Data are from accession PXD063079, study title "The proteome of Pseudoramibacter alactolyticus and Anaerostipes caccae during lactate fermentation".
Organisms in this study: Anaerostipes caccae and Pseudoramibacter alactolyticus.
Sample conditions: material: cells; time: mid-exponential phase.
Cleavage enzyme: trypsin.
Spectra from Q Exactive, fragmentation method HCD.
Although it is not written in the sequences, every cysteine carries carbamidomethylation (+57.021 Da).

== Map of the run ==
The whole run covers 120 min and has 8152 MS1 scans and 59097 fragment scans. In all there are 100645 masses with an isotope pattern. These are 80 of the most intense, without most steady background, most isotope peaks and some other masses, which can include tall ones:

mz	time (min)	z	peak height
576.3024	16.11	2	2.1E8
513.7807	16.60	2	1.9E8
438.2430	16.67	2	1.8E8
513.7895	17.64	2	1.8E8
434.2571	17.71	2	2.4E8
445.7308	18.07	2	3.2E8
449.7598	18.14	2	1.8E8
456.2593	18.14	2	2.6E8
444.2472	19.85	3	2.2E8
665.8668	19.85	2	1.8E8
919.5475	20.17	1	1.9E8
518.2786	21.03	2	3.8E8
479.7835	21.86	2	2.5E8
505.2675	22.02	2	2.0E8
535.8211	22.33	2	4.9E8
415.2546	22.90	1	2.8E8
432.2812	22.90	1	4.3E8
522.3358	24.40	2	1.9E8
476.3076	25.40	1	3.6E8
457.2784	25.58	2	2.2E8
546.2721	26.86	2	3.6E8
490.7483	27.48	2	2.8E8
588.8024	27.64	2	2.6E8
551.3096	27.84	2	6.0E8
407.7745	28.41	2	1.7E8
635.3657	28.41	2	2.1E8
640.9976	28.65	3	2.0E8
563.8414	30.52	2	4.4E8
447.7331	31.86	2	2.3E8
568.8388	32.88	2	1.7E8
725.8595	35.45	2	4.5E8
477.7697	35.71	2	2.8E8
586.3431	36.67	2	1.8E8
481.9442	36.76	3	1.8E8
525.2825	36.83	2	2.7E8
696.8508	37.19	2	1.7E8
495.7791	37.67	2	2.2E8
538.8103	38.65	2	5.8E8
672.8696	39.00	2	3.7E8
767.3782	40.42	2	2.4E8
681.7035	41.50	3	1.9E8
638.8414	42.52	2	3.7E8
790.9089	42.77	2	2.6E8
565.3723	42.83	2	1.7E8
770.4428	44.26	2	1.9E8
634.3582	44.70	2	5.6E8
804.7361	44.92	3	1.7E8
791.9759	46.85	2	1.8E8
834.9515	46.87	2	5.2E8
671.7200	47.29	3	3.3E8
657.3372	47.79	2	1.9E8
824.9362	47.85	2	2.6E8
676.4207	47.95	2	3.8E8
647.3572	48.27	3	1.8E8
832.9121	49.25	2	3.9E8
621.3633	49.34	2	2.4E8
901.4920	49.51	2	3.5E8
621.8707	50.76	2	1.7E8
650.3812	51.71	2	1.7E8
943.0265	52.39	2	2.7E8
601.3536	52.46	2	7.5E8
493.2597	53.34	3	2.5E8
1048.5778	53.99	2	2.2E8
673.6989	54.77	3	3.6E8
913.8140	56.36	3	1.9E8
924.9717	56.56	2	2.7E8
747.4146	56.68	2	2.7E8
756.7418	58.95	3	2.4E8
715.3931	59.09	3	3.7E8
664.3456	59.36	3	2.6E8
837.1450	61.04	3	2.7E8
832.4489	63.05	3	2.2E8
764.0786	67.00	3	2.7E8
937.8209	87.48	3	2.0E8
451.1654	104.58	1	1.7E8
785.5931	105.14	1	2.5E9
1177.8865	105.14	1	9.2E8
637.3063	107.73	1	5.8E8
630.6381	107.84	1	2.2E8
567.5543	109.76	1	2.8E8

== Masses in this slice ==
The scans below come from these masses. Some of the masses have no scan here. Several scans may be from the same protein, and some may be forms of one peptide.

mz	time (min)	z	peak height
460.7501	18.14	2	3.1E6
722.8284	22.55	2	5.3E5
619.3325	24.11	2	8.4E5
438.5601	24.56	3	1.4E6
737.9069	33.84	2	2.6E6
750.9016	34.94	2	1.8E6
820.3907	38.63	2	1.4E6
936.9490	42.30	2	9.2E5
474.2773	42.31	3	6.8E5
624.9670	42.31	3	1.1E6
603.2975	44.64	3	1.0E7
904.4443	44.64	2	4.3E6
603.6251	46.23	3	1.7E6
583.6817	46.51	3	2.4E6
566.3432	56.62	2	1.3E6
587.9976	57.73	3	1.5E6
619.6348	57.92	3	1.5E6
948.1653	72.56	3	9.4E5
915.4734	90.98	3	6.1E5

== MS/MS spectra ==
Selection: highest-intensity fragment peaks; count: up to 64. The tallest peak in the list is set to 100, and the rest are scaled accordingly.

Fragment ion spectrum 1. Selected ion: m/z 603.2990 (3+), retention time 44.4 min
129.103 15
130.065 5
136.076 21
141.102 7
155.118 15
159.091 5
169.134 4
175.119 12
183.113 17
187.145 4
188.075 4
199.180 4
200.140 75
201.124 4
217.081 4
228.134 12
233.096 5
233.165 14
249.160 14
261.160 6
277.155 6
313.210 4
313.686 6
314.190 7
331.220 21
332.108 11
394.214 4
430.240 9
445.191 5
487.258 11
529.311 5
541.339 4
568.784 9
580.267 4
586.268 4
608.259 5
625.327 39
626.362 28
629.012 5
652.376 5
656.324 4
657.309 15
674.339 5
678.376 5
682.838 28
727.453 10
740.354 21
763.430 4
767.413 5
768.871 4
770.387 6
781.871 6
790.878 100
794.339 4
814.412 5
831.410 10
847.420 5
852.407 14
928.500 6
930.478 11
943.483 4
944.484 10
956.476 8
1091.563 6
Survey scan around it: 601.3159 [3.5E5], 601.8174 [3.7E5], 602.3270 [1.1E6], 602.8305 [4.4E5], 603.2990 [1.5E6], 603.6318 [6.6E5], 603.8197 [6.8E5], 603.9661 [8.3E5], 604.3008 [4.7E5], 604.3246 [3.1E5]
Putative IDs:
- NITDDLYWIGGNDRR, 99%
From: Metallo-beta-lactamase domain protein (ANACAC_01512, B0MD69, Anaerostipes caccae)
What each peak is: 790.878 is y13²⁺, 200.140 is a2, 625.327 is y10²⁺, 682.838 is y11²⁺, 136.076 is Imm-Y, 740.354 is y12²⁺, 331.220 is y2, 657.309 is y6-NH3, 249.160 is LY-CO internal, 228.134 is b2, 175.119 is y1, 487.258 is y8²⁺, 332.108 is TDD internal, 568.784 is y9²⁺, 956.476 is y8-NH3, 314.190 is y2-NH3, 770.387 is y7-NH3, 277.155 is LY internal, 781.871 is y13-H2O²⁺, 445.191 is ITDD internal, 674.339 is y6, 159.091 is Imm-W, 847.420 is y14²⁺, 394.214 is y7²⁺, 656.324 is y6-H2O, 313.210 is y2-H2O, 217.081 is TD internal

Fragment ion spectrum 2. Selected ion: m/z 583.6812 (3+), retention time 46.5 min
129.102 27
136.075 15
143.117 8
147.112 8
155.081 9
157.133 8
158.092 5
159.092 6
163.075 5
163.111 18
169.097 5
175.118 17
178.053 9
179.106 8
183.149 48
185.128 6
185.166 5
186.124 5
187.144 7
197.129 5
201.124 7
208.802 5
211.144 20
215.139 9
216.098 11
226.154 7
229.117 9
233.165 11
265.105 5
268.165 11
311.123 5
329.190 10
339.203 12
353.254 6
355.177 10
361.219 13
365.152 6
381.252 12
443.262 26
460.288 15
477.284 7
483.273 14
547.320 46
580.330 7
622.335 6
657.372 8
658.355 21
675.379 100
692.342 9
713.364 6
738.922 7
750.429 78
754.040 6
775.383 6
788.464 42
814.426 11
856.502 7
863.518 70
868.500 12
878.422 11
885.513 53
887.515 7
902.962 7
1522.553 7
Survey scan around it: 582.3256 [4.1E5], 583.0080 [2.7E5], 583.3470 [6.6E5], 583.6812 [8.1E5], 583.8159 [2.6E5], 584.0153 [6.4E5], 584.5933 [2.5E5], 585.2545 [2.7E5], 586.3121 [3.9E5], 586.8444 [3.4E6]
Putative IDs:
- KPWAPIGLPIQSVSVR as its M+1 isotope, 99%
From: Bifunctional folate synthesis protein (folK, B0MBL6, Anaerostipes caccae)
What each peak is: 675.379 is y6, 750.429 is b7, 863.518 is b8, 885.513 is y8, 183.149 is PI-CO internal, 547.320 is y5, 788.464 is y7, 443.262 is y8²⁺, 658.355 is y6-NH3, 211.144 is PI internal, 175.118 is y1, 460.288 is y4, 483.273 is b4, 361.219 is y3, 339.203 is PIQ internal, 381.252 is PIGL internal, 216.098 is QS internal, 268.165 is PIG internal, 329.190 is y6-H2O²⁺, 355.177 is PWA internal, 657.372 is y6-H2O, 226.154 is b2, 580.330 is b5, 622.335 is PWAPIG internal, 159.092 is Imm-W, 169.097 is AP internal, 158.092 is y1-NH3

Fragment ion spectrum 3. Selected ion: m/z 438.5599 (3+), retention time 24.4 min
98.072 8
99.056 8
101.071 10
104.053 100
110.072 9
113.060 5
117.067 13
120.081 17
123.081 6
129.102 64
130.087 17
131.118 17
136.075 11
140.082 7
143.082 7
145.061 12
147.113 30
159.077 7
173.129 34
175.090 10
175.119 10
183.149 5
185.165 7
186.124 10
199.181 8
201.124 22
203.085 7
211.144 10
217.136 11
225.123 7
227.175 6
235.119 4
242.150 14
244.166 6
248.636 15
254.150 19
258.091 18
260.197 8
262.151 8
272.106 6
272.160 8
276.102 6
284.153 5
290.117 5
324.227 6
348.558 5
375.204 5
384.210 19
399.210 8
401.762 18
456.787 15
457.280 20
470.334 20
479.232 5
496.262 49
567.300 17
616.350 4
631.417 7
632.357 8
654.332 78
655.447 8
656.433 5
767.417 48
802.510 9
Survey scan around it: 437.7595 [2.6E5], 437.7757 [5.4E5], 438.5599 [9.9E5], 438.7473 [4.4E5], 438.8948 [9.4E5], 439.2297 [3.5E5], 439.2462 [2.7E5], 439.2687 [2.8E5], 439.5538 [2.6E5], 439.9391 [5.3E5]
Putative IDs:
- GSMASILSAPHSR, 99%
From: ABC-2 family transporter protein (ANACAC_03752, B0MJE0, Anaerostipes caccae)
What each peak is: 104.053 is Imm-M, 654.332 is y6, 496.262 is y4, 767.417 is y7, 173.129 is SI-CO internal, 201.124 is SI internal, 254.150 is ASI-H2O internal, 384.210 is y7²⁺, 258.091 is b3-H2O, 567.300 is y5, 248.636 is y4²⁺, 117.067 is a2, 145.061 is b2, 175.119 is y1, 175.090 is MA-CO internal, 110.072 is Imm-H, 272.160 is ASI internal, 199.181 is IL-CO internal, 262.151 is y2, 399.210 is y3, 203.085 is MA internal, 159.077 is AS internal, 276.102 is b3, 227.175 is IL internal, 272.106 is SMA-H2O internal, 375.204 is y7-H2O²⁺, 479.232 is y4-NH3, 290.117 is SMA internal, 284.153 is y5²⁺, 235.119 is PH internal

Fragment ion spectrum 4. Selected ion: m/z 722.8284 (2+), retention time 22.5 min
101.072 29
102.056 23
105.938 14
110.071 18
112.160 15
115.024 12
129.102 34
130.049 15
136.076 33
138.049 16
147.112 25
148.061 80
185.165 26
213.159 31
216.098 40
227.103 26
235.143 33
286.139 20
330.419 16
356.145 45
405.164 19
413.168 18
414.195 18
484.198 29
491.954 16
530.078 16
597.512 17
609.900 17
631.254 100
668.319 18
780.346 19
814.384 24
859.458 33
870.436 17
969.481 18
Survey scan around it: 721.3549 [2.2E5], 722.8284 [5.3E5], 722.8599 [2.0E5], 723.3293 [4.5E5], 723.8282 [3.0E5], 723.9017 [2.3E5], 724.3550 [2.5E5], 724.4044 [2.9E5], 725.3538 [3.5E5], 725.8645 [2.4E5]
Putative IDs:
- LGDIDATQPEEGAE, 75%
From: Putative septation protein SpoVG (spoVG, B0MG59, Anaerostipes caccae), if the peptide is right
What each peak is: 631.254 is y6, 148.061 is y1, 356.145 is PEE internal, 101.072 is Imm-Q, 814.384 is b8, 102.056 is Imm-E, 286.139 is b3, 405.164 is y4, 413.168 is PEEG internal, 668.319 is b7-H2O, 130.049 is y1-H2O

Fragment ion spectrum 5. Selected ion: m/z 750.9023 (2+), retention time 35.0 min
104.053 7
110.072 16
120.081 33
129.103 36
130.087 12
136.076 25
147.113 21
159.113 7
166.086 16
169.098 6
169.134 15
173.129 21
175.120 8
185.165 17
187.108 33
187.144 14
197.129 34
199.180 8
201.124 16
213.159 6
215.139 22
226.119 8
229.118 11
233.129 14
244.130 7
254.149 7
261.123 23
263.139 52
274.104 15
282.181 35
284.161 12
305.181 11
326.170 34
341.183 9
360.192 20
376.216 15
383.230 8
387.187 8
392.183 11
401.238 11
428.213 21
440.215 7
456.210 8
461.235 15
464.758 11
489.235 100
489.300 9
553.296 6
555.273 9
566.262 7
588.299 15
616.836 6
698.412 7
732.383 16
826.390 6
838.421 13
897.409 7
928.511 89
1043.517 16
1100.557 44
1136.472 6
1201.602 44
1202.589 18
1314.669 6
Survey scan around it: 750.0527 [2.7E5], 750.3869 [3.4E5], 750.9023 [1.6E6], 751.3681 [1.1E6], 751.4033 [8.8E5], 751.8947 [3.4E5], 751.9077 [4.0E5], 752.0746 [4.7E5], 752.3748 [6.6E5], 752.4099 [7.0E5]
Putative IDs:
- VSLTGDPVNEIASAK, 99%
From: 4-hydroxy-3-methylbut-2-en-1-yl diphosphate synthase (flavodoxin) (ispG, B0MD55, Anaerostipes caccae)
What each peak is: 928.511 is y9, 1100.557 is y11, 1201.602 is y12, 129.103 is y1-H2O, 282.181 is b3-H2O, 187.108 is b2, 428.213 is NEIA internal, 147.113 is y1, 1043.517 is y10, 732.383 is y7, 201.124 is y2-NH3, 274.104 is TGD internal, 376.216 is y4, 130.087 is y1-NH3, 464.758 is y9²⁺, 305.181 is y3, 401.238 is b4, 489.300 is y5, 555.273 is b6-H2O, 387.187 is LTGD internal, 383.230 is b4-H2O, 159.113 is a2, 440.215 is PVNE internal, 1314.669 is y13, 169.098 is b2-H2O, 553.296 is PVNEI internal

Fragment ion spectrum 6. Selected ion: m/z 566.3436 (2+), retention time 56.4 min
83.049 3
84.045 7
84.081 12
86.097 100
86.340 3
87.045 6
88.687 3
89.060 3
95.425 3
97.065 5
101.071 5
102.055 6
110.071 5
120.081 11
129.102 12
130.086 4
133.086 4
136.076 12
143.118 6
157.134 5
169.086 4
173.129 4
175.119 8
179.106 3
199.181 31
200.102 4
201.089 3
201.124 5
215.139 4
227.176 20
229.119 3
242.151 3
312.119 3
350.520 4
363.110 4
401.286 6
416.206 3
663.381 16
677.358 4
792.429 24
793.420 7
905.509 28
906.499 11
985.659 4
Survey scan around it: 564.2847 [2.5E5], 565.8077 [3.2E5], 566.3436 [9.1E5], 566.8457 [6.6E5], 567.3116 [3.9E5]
Putative IDs:
- LLIEFDLIR, 99%
From: Bifunctional folate synthesis protein (folK, B0MBL6, Anaerostipes caccae)
What each peak is: 86.097 is Imm-L/I, 199.181 is a2, 905.509 is y7, 792.429 is y6, 227.176 is b2, 663.381 is y5, 120.081 is Imm-F, 175.119 is y1, 84.045 is Imm-E-H2O, 102.055 is Imm-E, 401.286 is y3, 201.124 is DL-CO internal, 229.119 is DL internal

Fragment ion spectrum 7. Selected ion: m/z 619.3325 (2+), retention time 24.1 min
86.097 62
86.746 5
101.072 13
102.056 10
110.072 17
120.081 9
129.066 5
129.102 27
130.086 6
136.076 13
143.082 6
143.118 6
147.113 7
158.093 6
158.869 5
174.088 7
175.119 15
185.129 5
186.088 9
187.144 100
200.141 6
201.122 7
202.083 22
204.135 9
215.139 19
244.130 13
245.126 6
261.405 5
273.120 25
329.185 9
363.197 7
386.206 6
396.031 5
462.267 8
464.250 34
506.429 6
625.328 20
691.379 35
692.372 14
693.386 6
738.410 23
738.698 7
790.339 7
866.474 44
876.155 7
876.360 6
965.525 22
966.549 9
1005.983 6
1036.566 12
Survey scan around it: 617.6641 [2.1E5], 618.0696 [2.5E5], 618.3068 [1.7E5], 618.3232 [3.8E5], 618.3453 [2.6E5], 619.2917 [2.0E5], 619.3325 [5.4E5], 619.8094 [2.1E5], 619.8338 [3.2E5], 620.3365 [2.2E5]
Putative IDs:
- NSAVQIYVTSR, 99%
From: NAD-dependent epimerase/dehydratase domain-containing protein (ANACAC_02942, B0MHI0, Anaerostipes caccae)
What each peak is: 86.097 is Imm-L/I, 866.474 is y7, 273.120 is b3, 738.410 is y6, 202.083 is b2, 965.525 is y8, 625.328 is y5, 175.119 is y1, 136.076 is Imm-Y, 101.072 is Imm-Q, 1036.566 is y9, 462.267 is y4, 363.197 is y3, 174.088 is a2, 245.126 is a3, 158.093 is y1-NH3

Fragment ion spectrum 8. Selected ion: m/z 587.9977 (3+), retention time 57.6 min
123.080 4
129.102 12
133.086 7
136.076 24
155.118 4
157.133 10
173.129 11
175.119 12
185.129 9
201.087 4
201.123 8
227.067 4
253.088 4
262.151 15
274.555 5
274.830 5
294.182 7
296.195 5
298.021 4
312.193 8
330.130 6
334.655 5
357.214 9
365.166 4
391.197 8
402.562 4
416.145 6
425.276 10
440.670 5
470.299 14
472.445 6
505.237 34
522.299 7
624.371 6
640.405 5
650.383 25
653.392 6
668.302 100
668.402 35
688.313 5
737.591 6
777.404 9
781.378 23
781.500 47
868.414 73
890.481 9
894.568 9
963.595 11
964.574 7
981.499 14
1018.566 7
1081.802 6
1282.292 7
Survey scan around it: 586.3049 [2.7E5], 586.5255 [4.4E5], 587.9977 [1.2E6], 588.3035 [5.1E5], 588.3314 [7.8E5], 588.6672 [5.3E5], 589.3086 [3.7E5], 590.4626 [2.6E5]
Putative IDs:
- KLDIPTLLSLYNESR, 99%
From: 4Fe-4S binding domain protein (ANACAC_01178, B0MC87, Anaerostipes caccae)
What each peak is: 668.302 is y5, 868.414 is y7, 668.402 is b6, 505.237 is y4, 650.383 is b6-H2O, 136.076 is Imm-Y, 781.378 is y6, 262.151 is y2, 470.299 is b4, 981.499 is y8, 175.119 is y1, 173.129 is LS-CO internal, 963.595 is b9-H2O, 425.276 is IPTL internal, 894.568 is b8, 357.214 is b3, 201.123 is LS internal, 312.193 is IPT internal, 391.197 is y3, 294.182 is IPT-H2O internal, 964.574 is b9-NH3, 640.405 is a6, 334.655 is y5²⁺

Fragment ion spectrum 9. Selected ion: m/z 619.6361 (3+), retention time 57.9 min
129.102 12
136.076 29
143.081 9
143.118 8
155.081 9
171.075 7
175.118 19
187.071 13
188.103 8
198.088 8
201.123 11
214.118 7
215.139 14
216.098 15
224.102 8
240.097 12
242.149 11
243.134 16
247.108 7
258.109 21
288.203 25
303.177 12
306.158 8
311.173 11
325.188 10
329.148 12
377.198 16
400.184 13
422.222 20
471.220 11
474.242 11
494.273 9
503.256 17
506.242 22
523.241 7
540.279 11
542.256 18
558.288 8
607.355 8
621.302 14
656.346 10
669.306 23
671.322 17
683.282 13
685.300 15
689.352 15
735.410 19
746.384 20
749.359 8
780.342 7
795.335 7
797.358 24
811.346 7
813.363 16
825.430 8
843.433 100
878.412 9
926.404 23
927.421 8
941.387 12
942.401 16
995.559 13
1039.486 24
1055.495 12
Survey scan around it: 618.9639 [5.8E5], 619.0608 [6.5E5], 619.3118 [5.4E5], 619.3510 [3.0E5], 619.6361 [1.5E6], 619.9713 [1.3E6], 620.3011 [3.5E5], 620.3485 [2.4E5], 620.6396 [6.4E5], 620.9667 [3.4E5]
Putative IDs:
- NTIQTM(+15.99)ILEQYEAMR, 99%
From: Putative septation protein SpoVG (spoVG, B0MG59, Anaerostipes caccae)
What each peak is: 136.076 is Imm-Y, 797.358 is y6, 1039.486 is y8, 669.306 is y5, 926.404 is y7, 506.242 is y4, 175.118 is y1, 503.256 is M(+15.99)ILE internal, 377.198 is y3, 216.098 is b2, 311.173 is b3-H2O, 540.279 is b5-H2O, 188.103 is a2, 198.088 is b2-H2O, 558.288 is b5, 306.158 is y2, 780.342 is y6-NH3

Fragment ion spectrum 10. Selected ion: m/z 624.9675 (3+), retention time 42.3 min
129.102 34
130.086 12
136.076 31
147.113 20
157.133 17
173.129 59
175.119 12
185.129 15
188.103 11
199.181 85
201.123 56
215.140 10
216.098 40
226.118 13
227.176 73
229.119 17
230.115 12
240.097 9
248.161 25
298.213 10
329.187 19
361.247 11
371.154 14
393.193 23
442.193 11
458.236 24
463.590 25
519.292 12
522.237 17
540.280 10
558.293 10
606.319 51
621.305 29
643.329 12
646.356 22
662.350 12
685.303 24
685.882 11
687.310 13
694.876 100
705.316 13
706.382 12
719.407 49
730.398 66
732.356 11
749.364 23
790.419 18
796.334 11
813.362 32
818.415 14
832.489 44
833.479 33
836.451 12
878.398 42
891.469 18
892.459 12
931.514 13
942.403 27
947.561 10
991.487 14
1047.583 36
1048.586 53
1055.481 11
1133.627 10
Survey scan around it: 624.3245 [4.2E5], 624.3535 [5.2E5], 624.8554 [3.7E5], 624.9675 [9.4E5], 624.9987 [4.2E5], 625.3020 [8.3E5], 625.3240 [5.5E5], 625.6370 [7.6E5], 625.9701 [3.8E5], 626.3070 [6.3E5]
Against scan 9, this peptide measures about 15.99 Da heavier. The peaks in common include that scan's b2, b5 and y1. Moved by the same mass: that scan's y3 to 393.193, y4 to 522.237, y5 to 685.303, y6 to 813.362, y7 to 942.403.
Putative IDs:
- NTIQTM(+15.99)ILEQYEAM(+15.99)R, 99%
From: Putative septation protein SpoVG (spoVG, B0MG59, Anaerostipes caccae)
What each peak is: 216.098 is b2, 813.362 is y6, 136.076 is Imm-Y, 621.305 is y5-CH4SO, 942.403 is y7, 458.236 is y4-CH4SO, 685.303 is y5, 749.364 is y6-CH4SO, 393.193 is y3, 329.187 is b3, 790.419 is a7, 522.237 is y4, 818.415 is b7, 991.487 is y8-CH4SO, 705.316 is b6, 687.310 is b6-H2O, 175.119 is y1, 188.103 is a2, 796.334 is y6-NH3, 1055.481 is y8, 540.280 is b5-H2O, 558.293 is b5

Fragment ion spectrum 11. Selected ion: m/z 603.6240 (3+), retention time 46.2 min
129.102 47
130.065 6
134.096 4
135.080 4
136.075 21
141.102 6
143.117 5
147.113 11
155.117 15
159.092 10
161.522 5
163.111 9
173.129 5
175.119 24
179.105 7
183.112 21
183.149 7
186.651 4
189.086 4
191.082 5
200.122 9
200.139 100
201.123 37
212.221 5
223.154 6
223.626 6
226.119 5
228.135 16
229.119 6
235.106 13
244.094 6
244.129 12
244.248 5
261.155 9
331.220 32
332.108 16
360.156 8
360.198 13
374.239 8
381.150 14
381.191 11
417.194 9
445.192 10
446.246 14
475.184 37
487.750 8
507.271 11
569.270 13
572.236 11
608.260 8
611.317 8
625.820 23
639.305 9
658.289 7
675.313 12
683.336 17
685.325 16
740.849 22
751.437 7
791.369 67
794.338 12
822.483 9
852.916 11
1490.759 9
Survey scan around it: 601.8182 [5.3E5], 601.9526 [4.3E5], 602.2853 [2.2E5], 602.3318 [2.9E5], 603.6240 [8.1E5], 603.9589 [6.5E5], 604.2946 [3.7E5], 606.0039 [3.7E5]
Relative to scan 1, the neutral mass is about 0.98 Da heavier. Shared peaks include scan 1's b2, y1 and y2. Moved by the same mass, divided by the ion's charge: scan 1's y6 to 675.313, y8²⁺ to 487.750, y9²⁺ to 569.270, y10²⁺ to 625.820, y11²⁺ to 683.336.
Putative IDs:
- NITDDLYWIGGN(+0.98)DRR, 99%
From: Metallo-beta-lactamase domain protein (ANACAC_01512, B0MD69, Anaerostipes caccae)
What each peak is: 200.139 is a2, 791.369 is y13²⁺, 201.123 is DL-CO internal, 331.220 is y2, 175.119 is y1, 625.820 is y10²⁺, 740.849 is y12²⁺, 136.075 is Imm-Y, 683.336 is y11²⁺, 332.108 is TDD internal, 228.135 is b2, 446.246 is y3, 569.270 is y9²⁺, 675.313 is y6, 159.092 is Imm-W, 445.192 is ITDD internal, 487.750 is y8²⁺, 658.289 is y6-NH3, 229.119 is DL internal, 223.626 is y3²⁺

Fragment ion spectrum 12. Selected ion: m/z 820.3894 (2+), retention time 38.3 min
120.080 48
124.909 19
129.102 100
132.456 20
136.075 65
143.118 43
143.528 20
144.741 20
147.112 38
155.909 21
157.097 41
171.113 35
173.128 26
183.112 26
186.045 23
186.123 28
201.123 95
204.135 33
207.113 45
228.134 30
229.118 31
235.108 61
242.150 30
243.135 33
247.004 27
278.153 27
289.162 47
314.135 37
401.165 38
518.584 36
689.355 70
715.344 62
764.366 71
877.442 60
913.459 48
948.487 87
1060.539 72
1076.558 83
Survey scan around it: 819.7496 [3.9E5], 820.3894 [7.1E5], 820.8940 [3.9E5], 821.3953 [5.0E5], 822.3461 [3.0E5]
Putative IDs:
- SPESYQALFEAGANR, 99%
From: Iron-only hydrogenase maturation rSAM protein HydE (hydE, B0M940, Anaerostipes caccae)
What each peak is: 948.487 is y9, 1076.558 is y10, 764.366 is y7, 136.075 is Imm-Y, 877.442 is y8, 120.080 is Imm-F, 289.162 is y2, 157.097 is a2, 401.165 is b4, 314.135 is b3

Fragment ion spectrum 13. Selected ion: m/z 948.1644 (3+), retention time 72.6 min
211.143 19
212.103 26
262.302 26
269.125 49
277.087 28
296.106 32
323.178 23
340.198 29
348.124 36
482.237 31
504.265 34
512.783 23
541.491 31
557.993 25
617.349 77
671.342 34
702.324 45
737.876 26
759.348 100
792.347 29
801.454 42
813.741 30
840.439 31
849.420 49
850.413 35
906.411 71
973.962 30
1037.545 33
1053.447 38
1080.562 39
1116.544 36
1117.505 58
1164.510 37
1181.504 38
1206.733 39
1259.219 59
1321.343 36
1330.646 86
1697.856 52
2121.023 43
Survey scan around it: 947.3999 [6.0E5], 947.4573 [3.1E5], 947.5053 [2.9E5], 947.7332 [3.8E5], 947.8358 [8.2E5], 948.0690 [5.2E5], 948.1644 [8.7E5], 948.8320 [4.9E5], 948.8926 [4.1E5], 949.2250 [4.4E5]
Putative IDs:
- LALFENIFPVPNGVSYNSYVLLDEK as its M+1 isotope, 90%
From: Metallo-beta-lactamase domain protein (ANACAC_01512, B0MD69, Anaerostipes caccae)
What each peak is: 1330.646 is y11, 617.349 is y5, 1697.856 is y15, 269.125 is PNG internal, 849.420 is y15²⁺, 801.454 is b7, 1080.562 is y9, 504.265 is y4, 671.342 is b6-NH3

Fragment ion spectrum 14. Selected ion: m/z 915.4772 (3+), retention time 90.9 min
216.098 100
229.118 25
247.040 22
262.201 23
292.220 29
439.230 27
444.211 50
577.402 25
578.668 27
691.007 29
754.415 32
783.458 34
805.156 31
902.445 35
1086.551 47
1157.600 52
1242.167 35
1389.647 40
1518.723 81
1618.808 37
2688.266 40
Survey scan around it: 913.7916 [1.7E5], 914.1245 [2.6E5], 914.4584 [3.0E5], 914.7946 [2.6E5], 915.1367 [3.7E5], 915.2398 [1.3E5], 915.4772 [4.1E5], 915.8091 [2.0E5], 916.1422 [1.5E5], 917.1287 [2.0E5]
Putative IDs:
- TNIDLISLAGQVETMAADFEHLNIK as its M+1 isotope, 55%
From: 4-hydroxy-3-methylbut-2-en-1-yl diphosphate synthase (flavodoxin) (ispG, B0MD55, Anaerostipes caccae), if the peptide is right
What each peak is: 216.098 is b2, 1518.723 is y13, 1157.600 is y10, 444.211 is b4, 1086.551 is y9, 229.118 is ID internal

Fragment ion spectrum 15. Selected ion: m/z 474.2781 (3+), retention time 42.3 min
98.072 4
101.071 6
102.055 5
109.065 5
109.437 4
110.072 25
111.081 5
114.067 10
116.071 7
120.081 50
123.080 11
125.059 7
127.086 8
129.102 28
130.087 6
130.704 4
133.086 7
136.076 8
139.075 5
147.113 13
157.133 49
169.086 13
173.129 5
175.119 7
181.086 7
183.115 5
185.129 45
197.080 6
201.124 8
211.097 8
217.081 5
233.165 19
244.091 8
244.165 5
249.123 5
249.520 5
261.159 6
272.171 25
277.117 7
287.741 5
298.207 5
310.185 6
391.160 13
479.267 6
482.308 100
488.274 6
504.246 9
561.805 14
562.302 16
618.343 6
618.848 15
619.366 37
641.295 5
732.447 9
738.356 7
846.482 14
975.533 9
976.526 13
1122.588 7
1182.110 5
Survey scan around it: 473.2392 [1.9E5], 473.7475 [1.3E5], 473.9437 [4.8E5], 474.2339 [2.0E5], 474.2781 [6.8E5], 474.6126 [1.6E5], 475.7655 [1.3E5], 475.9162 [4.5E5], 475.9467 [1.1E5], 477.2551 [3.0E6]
Putative IDs:
- LALFENIHPIPR as its M+1 isotope, 99%
From: a variant or close relative of Metallo-beta-lactamase domain protein (ANACAC_01512, B0MD69, Anaerostipes caccae)
What each peak is: 482.308 is y4, 120.081 is Imm-F, 157.133 is a2, 185.129 is b2, 619.366 is y5, 110.072 is Imm-H, 272.171 is y2, 233.165 is LF-CO internal, 562.302 is y9²⁺ 13C, 618.848 is y10²⁺ 13C, 846.482 is y7, 561.805 is y9²⁺, 391.160 is FEN internal, 975.533 is y8, 732.447 is y6, 504.246 is LFEN internal, 244.091 is EN internal, 277.117 is FE internal, 175.119 is y1, 1122.588 is y9, 488.274 is y8²⁺, 618.343 is y10²⁺, 261.159 is LF internal, 479.267 is y8-H2O²⁺, 310.185 is y5²⁺, 298.207 is b3, 102.055 is Imm-E, 249.123 is FE-CO internal

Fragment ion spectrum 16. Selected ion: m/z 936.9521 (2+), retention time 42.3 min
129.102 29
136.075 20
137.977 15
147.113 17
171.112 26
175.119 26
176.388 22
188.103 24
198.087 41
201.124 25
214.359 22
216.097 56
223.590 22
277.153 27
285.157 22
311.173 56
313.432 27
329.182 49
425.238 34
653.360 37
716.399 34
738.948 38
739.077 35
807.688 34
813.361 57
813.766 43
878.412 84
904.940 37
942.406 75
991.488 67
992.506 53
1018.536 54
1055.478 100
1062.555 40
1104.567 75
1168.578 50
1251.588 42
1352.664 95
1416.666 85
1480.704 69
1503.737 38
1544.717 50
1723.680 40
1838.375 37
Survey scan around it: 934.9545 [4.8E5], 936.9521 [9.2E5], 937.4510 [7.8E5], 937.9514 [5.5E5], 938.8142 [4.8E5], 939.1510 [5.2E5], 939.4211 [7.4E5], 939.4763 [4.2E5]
The same neutral mass as scan 10, in a different charge state and at about the same time. Recurring here: that scan's b2, b3, y1, y6, y7 and y8.
Putative IDs:
- NTIQTM(+15.99)ILEQYEAM(+15.99)R, 99%
From: Putative septation protein SpoVG (spoVG, B0MG59, Anaerostipes caccae)
What each peak is: 1055.478 is y8, 1352.664 is y11-CH4SO, 1416.666 is y11, 942.406 is y7, 1104.567 is y9-CH4SO, 1480.704 is b12, 991.488 is y8-CH4SO, 813.361 is y6, 216.097 is b2, 311.173 is b3-H2O, 1544.717 is y12, 1168.578 is y9, 329.182 is b3, 198.087 is b2-H2O, 175.119 is y1, 188.103 is a2, 136.075 is Imm-Y

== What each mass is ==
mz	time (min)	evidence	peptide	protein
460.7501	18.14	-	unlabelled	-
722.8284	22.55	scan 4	LGDIDATQPEEGAE (uncertain)	spoVG, if the peptide is right
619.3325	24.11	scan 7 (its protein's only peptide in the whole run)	NSAVQIYVTSR	NAD-dependent epimerase/dehydratase domain-containing protein (B0MHI0) (rests on one peptide)
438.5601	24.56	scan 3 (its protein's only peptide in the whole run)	GSMASILSAPHSR	ABC-2 family transporter protein (B0MJE0) (rests on one peptide)
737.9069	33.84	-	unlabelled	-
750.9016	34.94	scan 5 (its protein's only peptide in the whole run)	VSLTGDPVNEIASAK	ispG (rests on one peptide)
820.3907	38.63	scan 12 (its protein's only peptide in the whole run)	SPESYQALFEAGANR	hydE (rests on one peptide)
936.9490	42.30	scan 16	NTIQTM(+15.99)ILEQYEAM(+15.99)R	spoVG
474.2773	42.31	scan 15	LALFENIHPIPR as its M+1 isotope	a variant or close relative of Metallo-beta-lactamase domain protein (B0MD69)
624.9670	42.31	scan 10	NTIQTM(+15.99)ILEQYEAM(+15.99)R	spoVG
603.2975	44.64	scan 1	NITDDLYWIGGNDRR	Metallo-beta-lactamase domain protein (B0MD69)
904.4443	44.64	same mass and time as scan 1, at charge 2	NITDDLYWIGGNDRR	Metallo-beta-lactamase domain protein (B0MD69)
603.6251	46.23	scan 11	NITDDLYWIGGN(+0.98)DRR	Metallo-beta-lactamase domain protein (B0MD69)
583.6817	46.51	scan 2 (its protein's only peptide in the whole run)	KPWAPIGLPIQSVSVR as its M+1 isotope	folK (rests on one peptide)
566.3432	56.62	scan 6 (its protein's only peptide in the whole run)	LLIEFDLIR	folK (rests on one peptide)
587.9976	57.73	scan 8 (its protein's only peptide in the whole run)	KLDIPTLLSLYNESR	4Fe-4S binding domain protein (B0MC87) (rests on one peptide)
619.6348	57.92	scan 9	NTIQTM(+15.99)ILEQYEAMR	spoVG
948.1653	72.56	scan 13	LALFENIFPVPNGVSYNSYVLLDEK as its M+1 isotope	Metallo-beta-lactamase domain protein (B0MD69)
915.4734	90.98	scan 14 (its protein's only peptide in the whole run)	TNIDLISLAGQVETMAADFEHLNIK as its M+1 isotope (uncertain)	ispG, if the peptide is right (rests on one peptide)

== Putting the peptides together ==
- Scans 1, 11, 13 and 15: 3 peptides of Metallo-beta-lactamase domain protein (ANACAC_01512, B0MD69, Anaerostipes caccae) or of its close relatives.
- Scans 2 and 6: 2 peptides of Bifunctional folate synthesis protein (folK, B0MBL6, Anaerostipes caccae). These scans cover residues 83-91 and 99-114 of its 275 residues.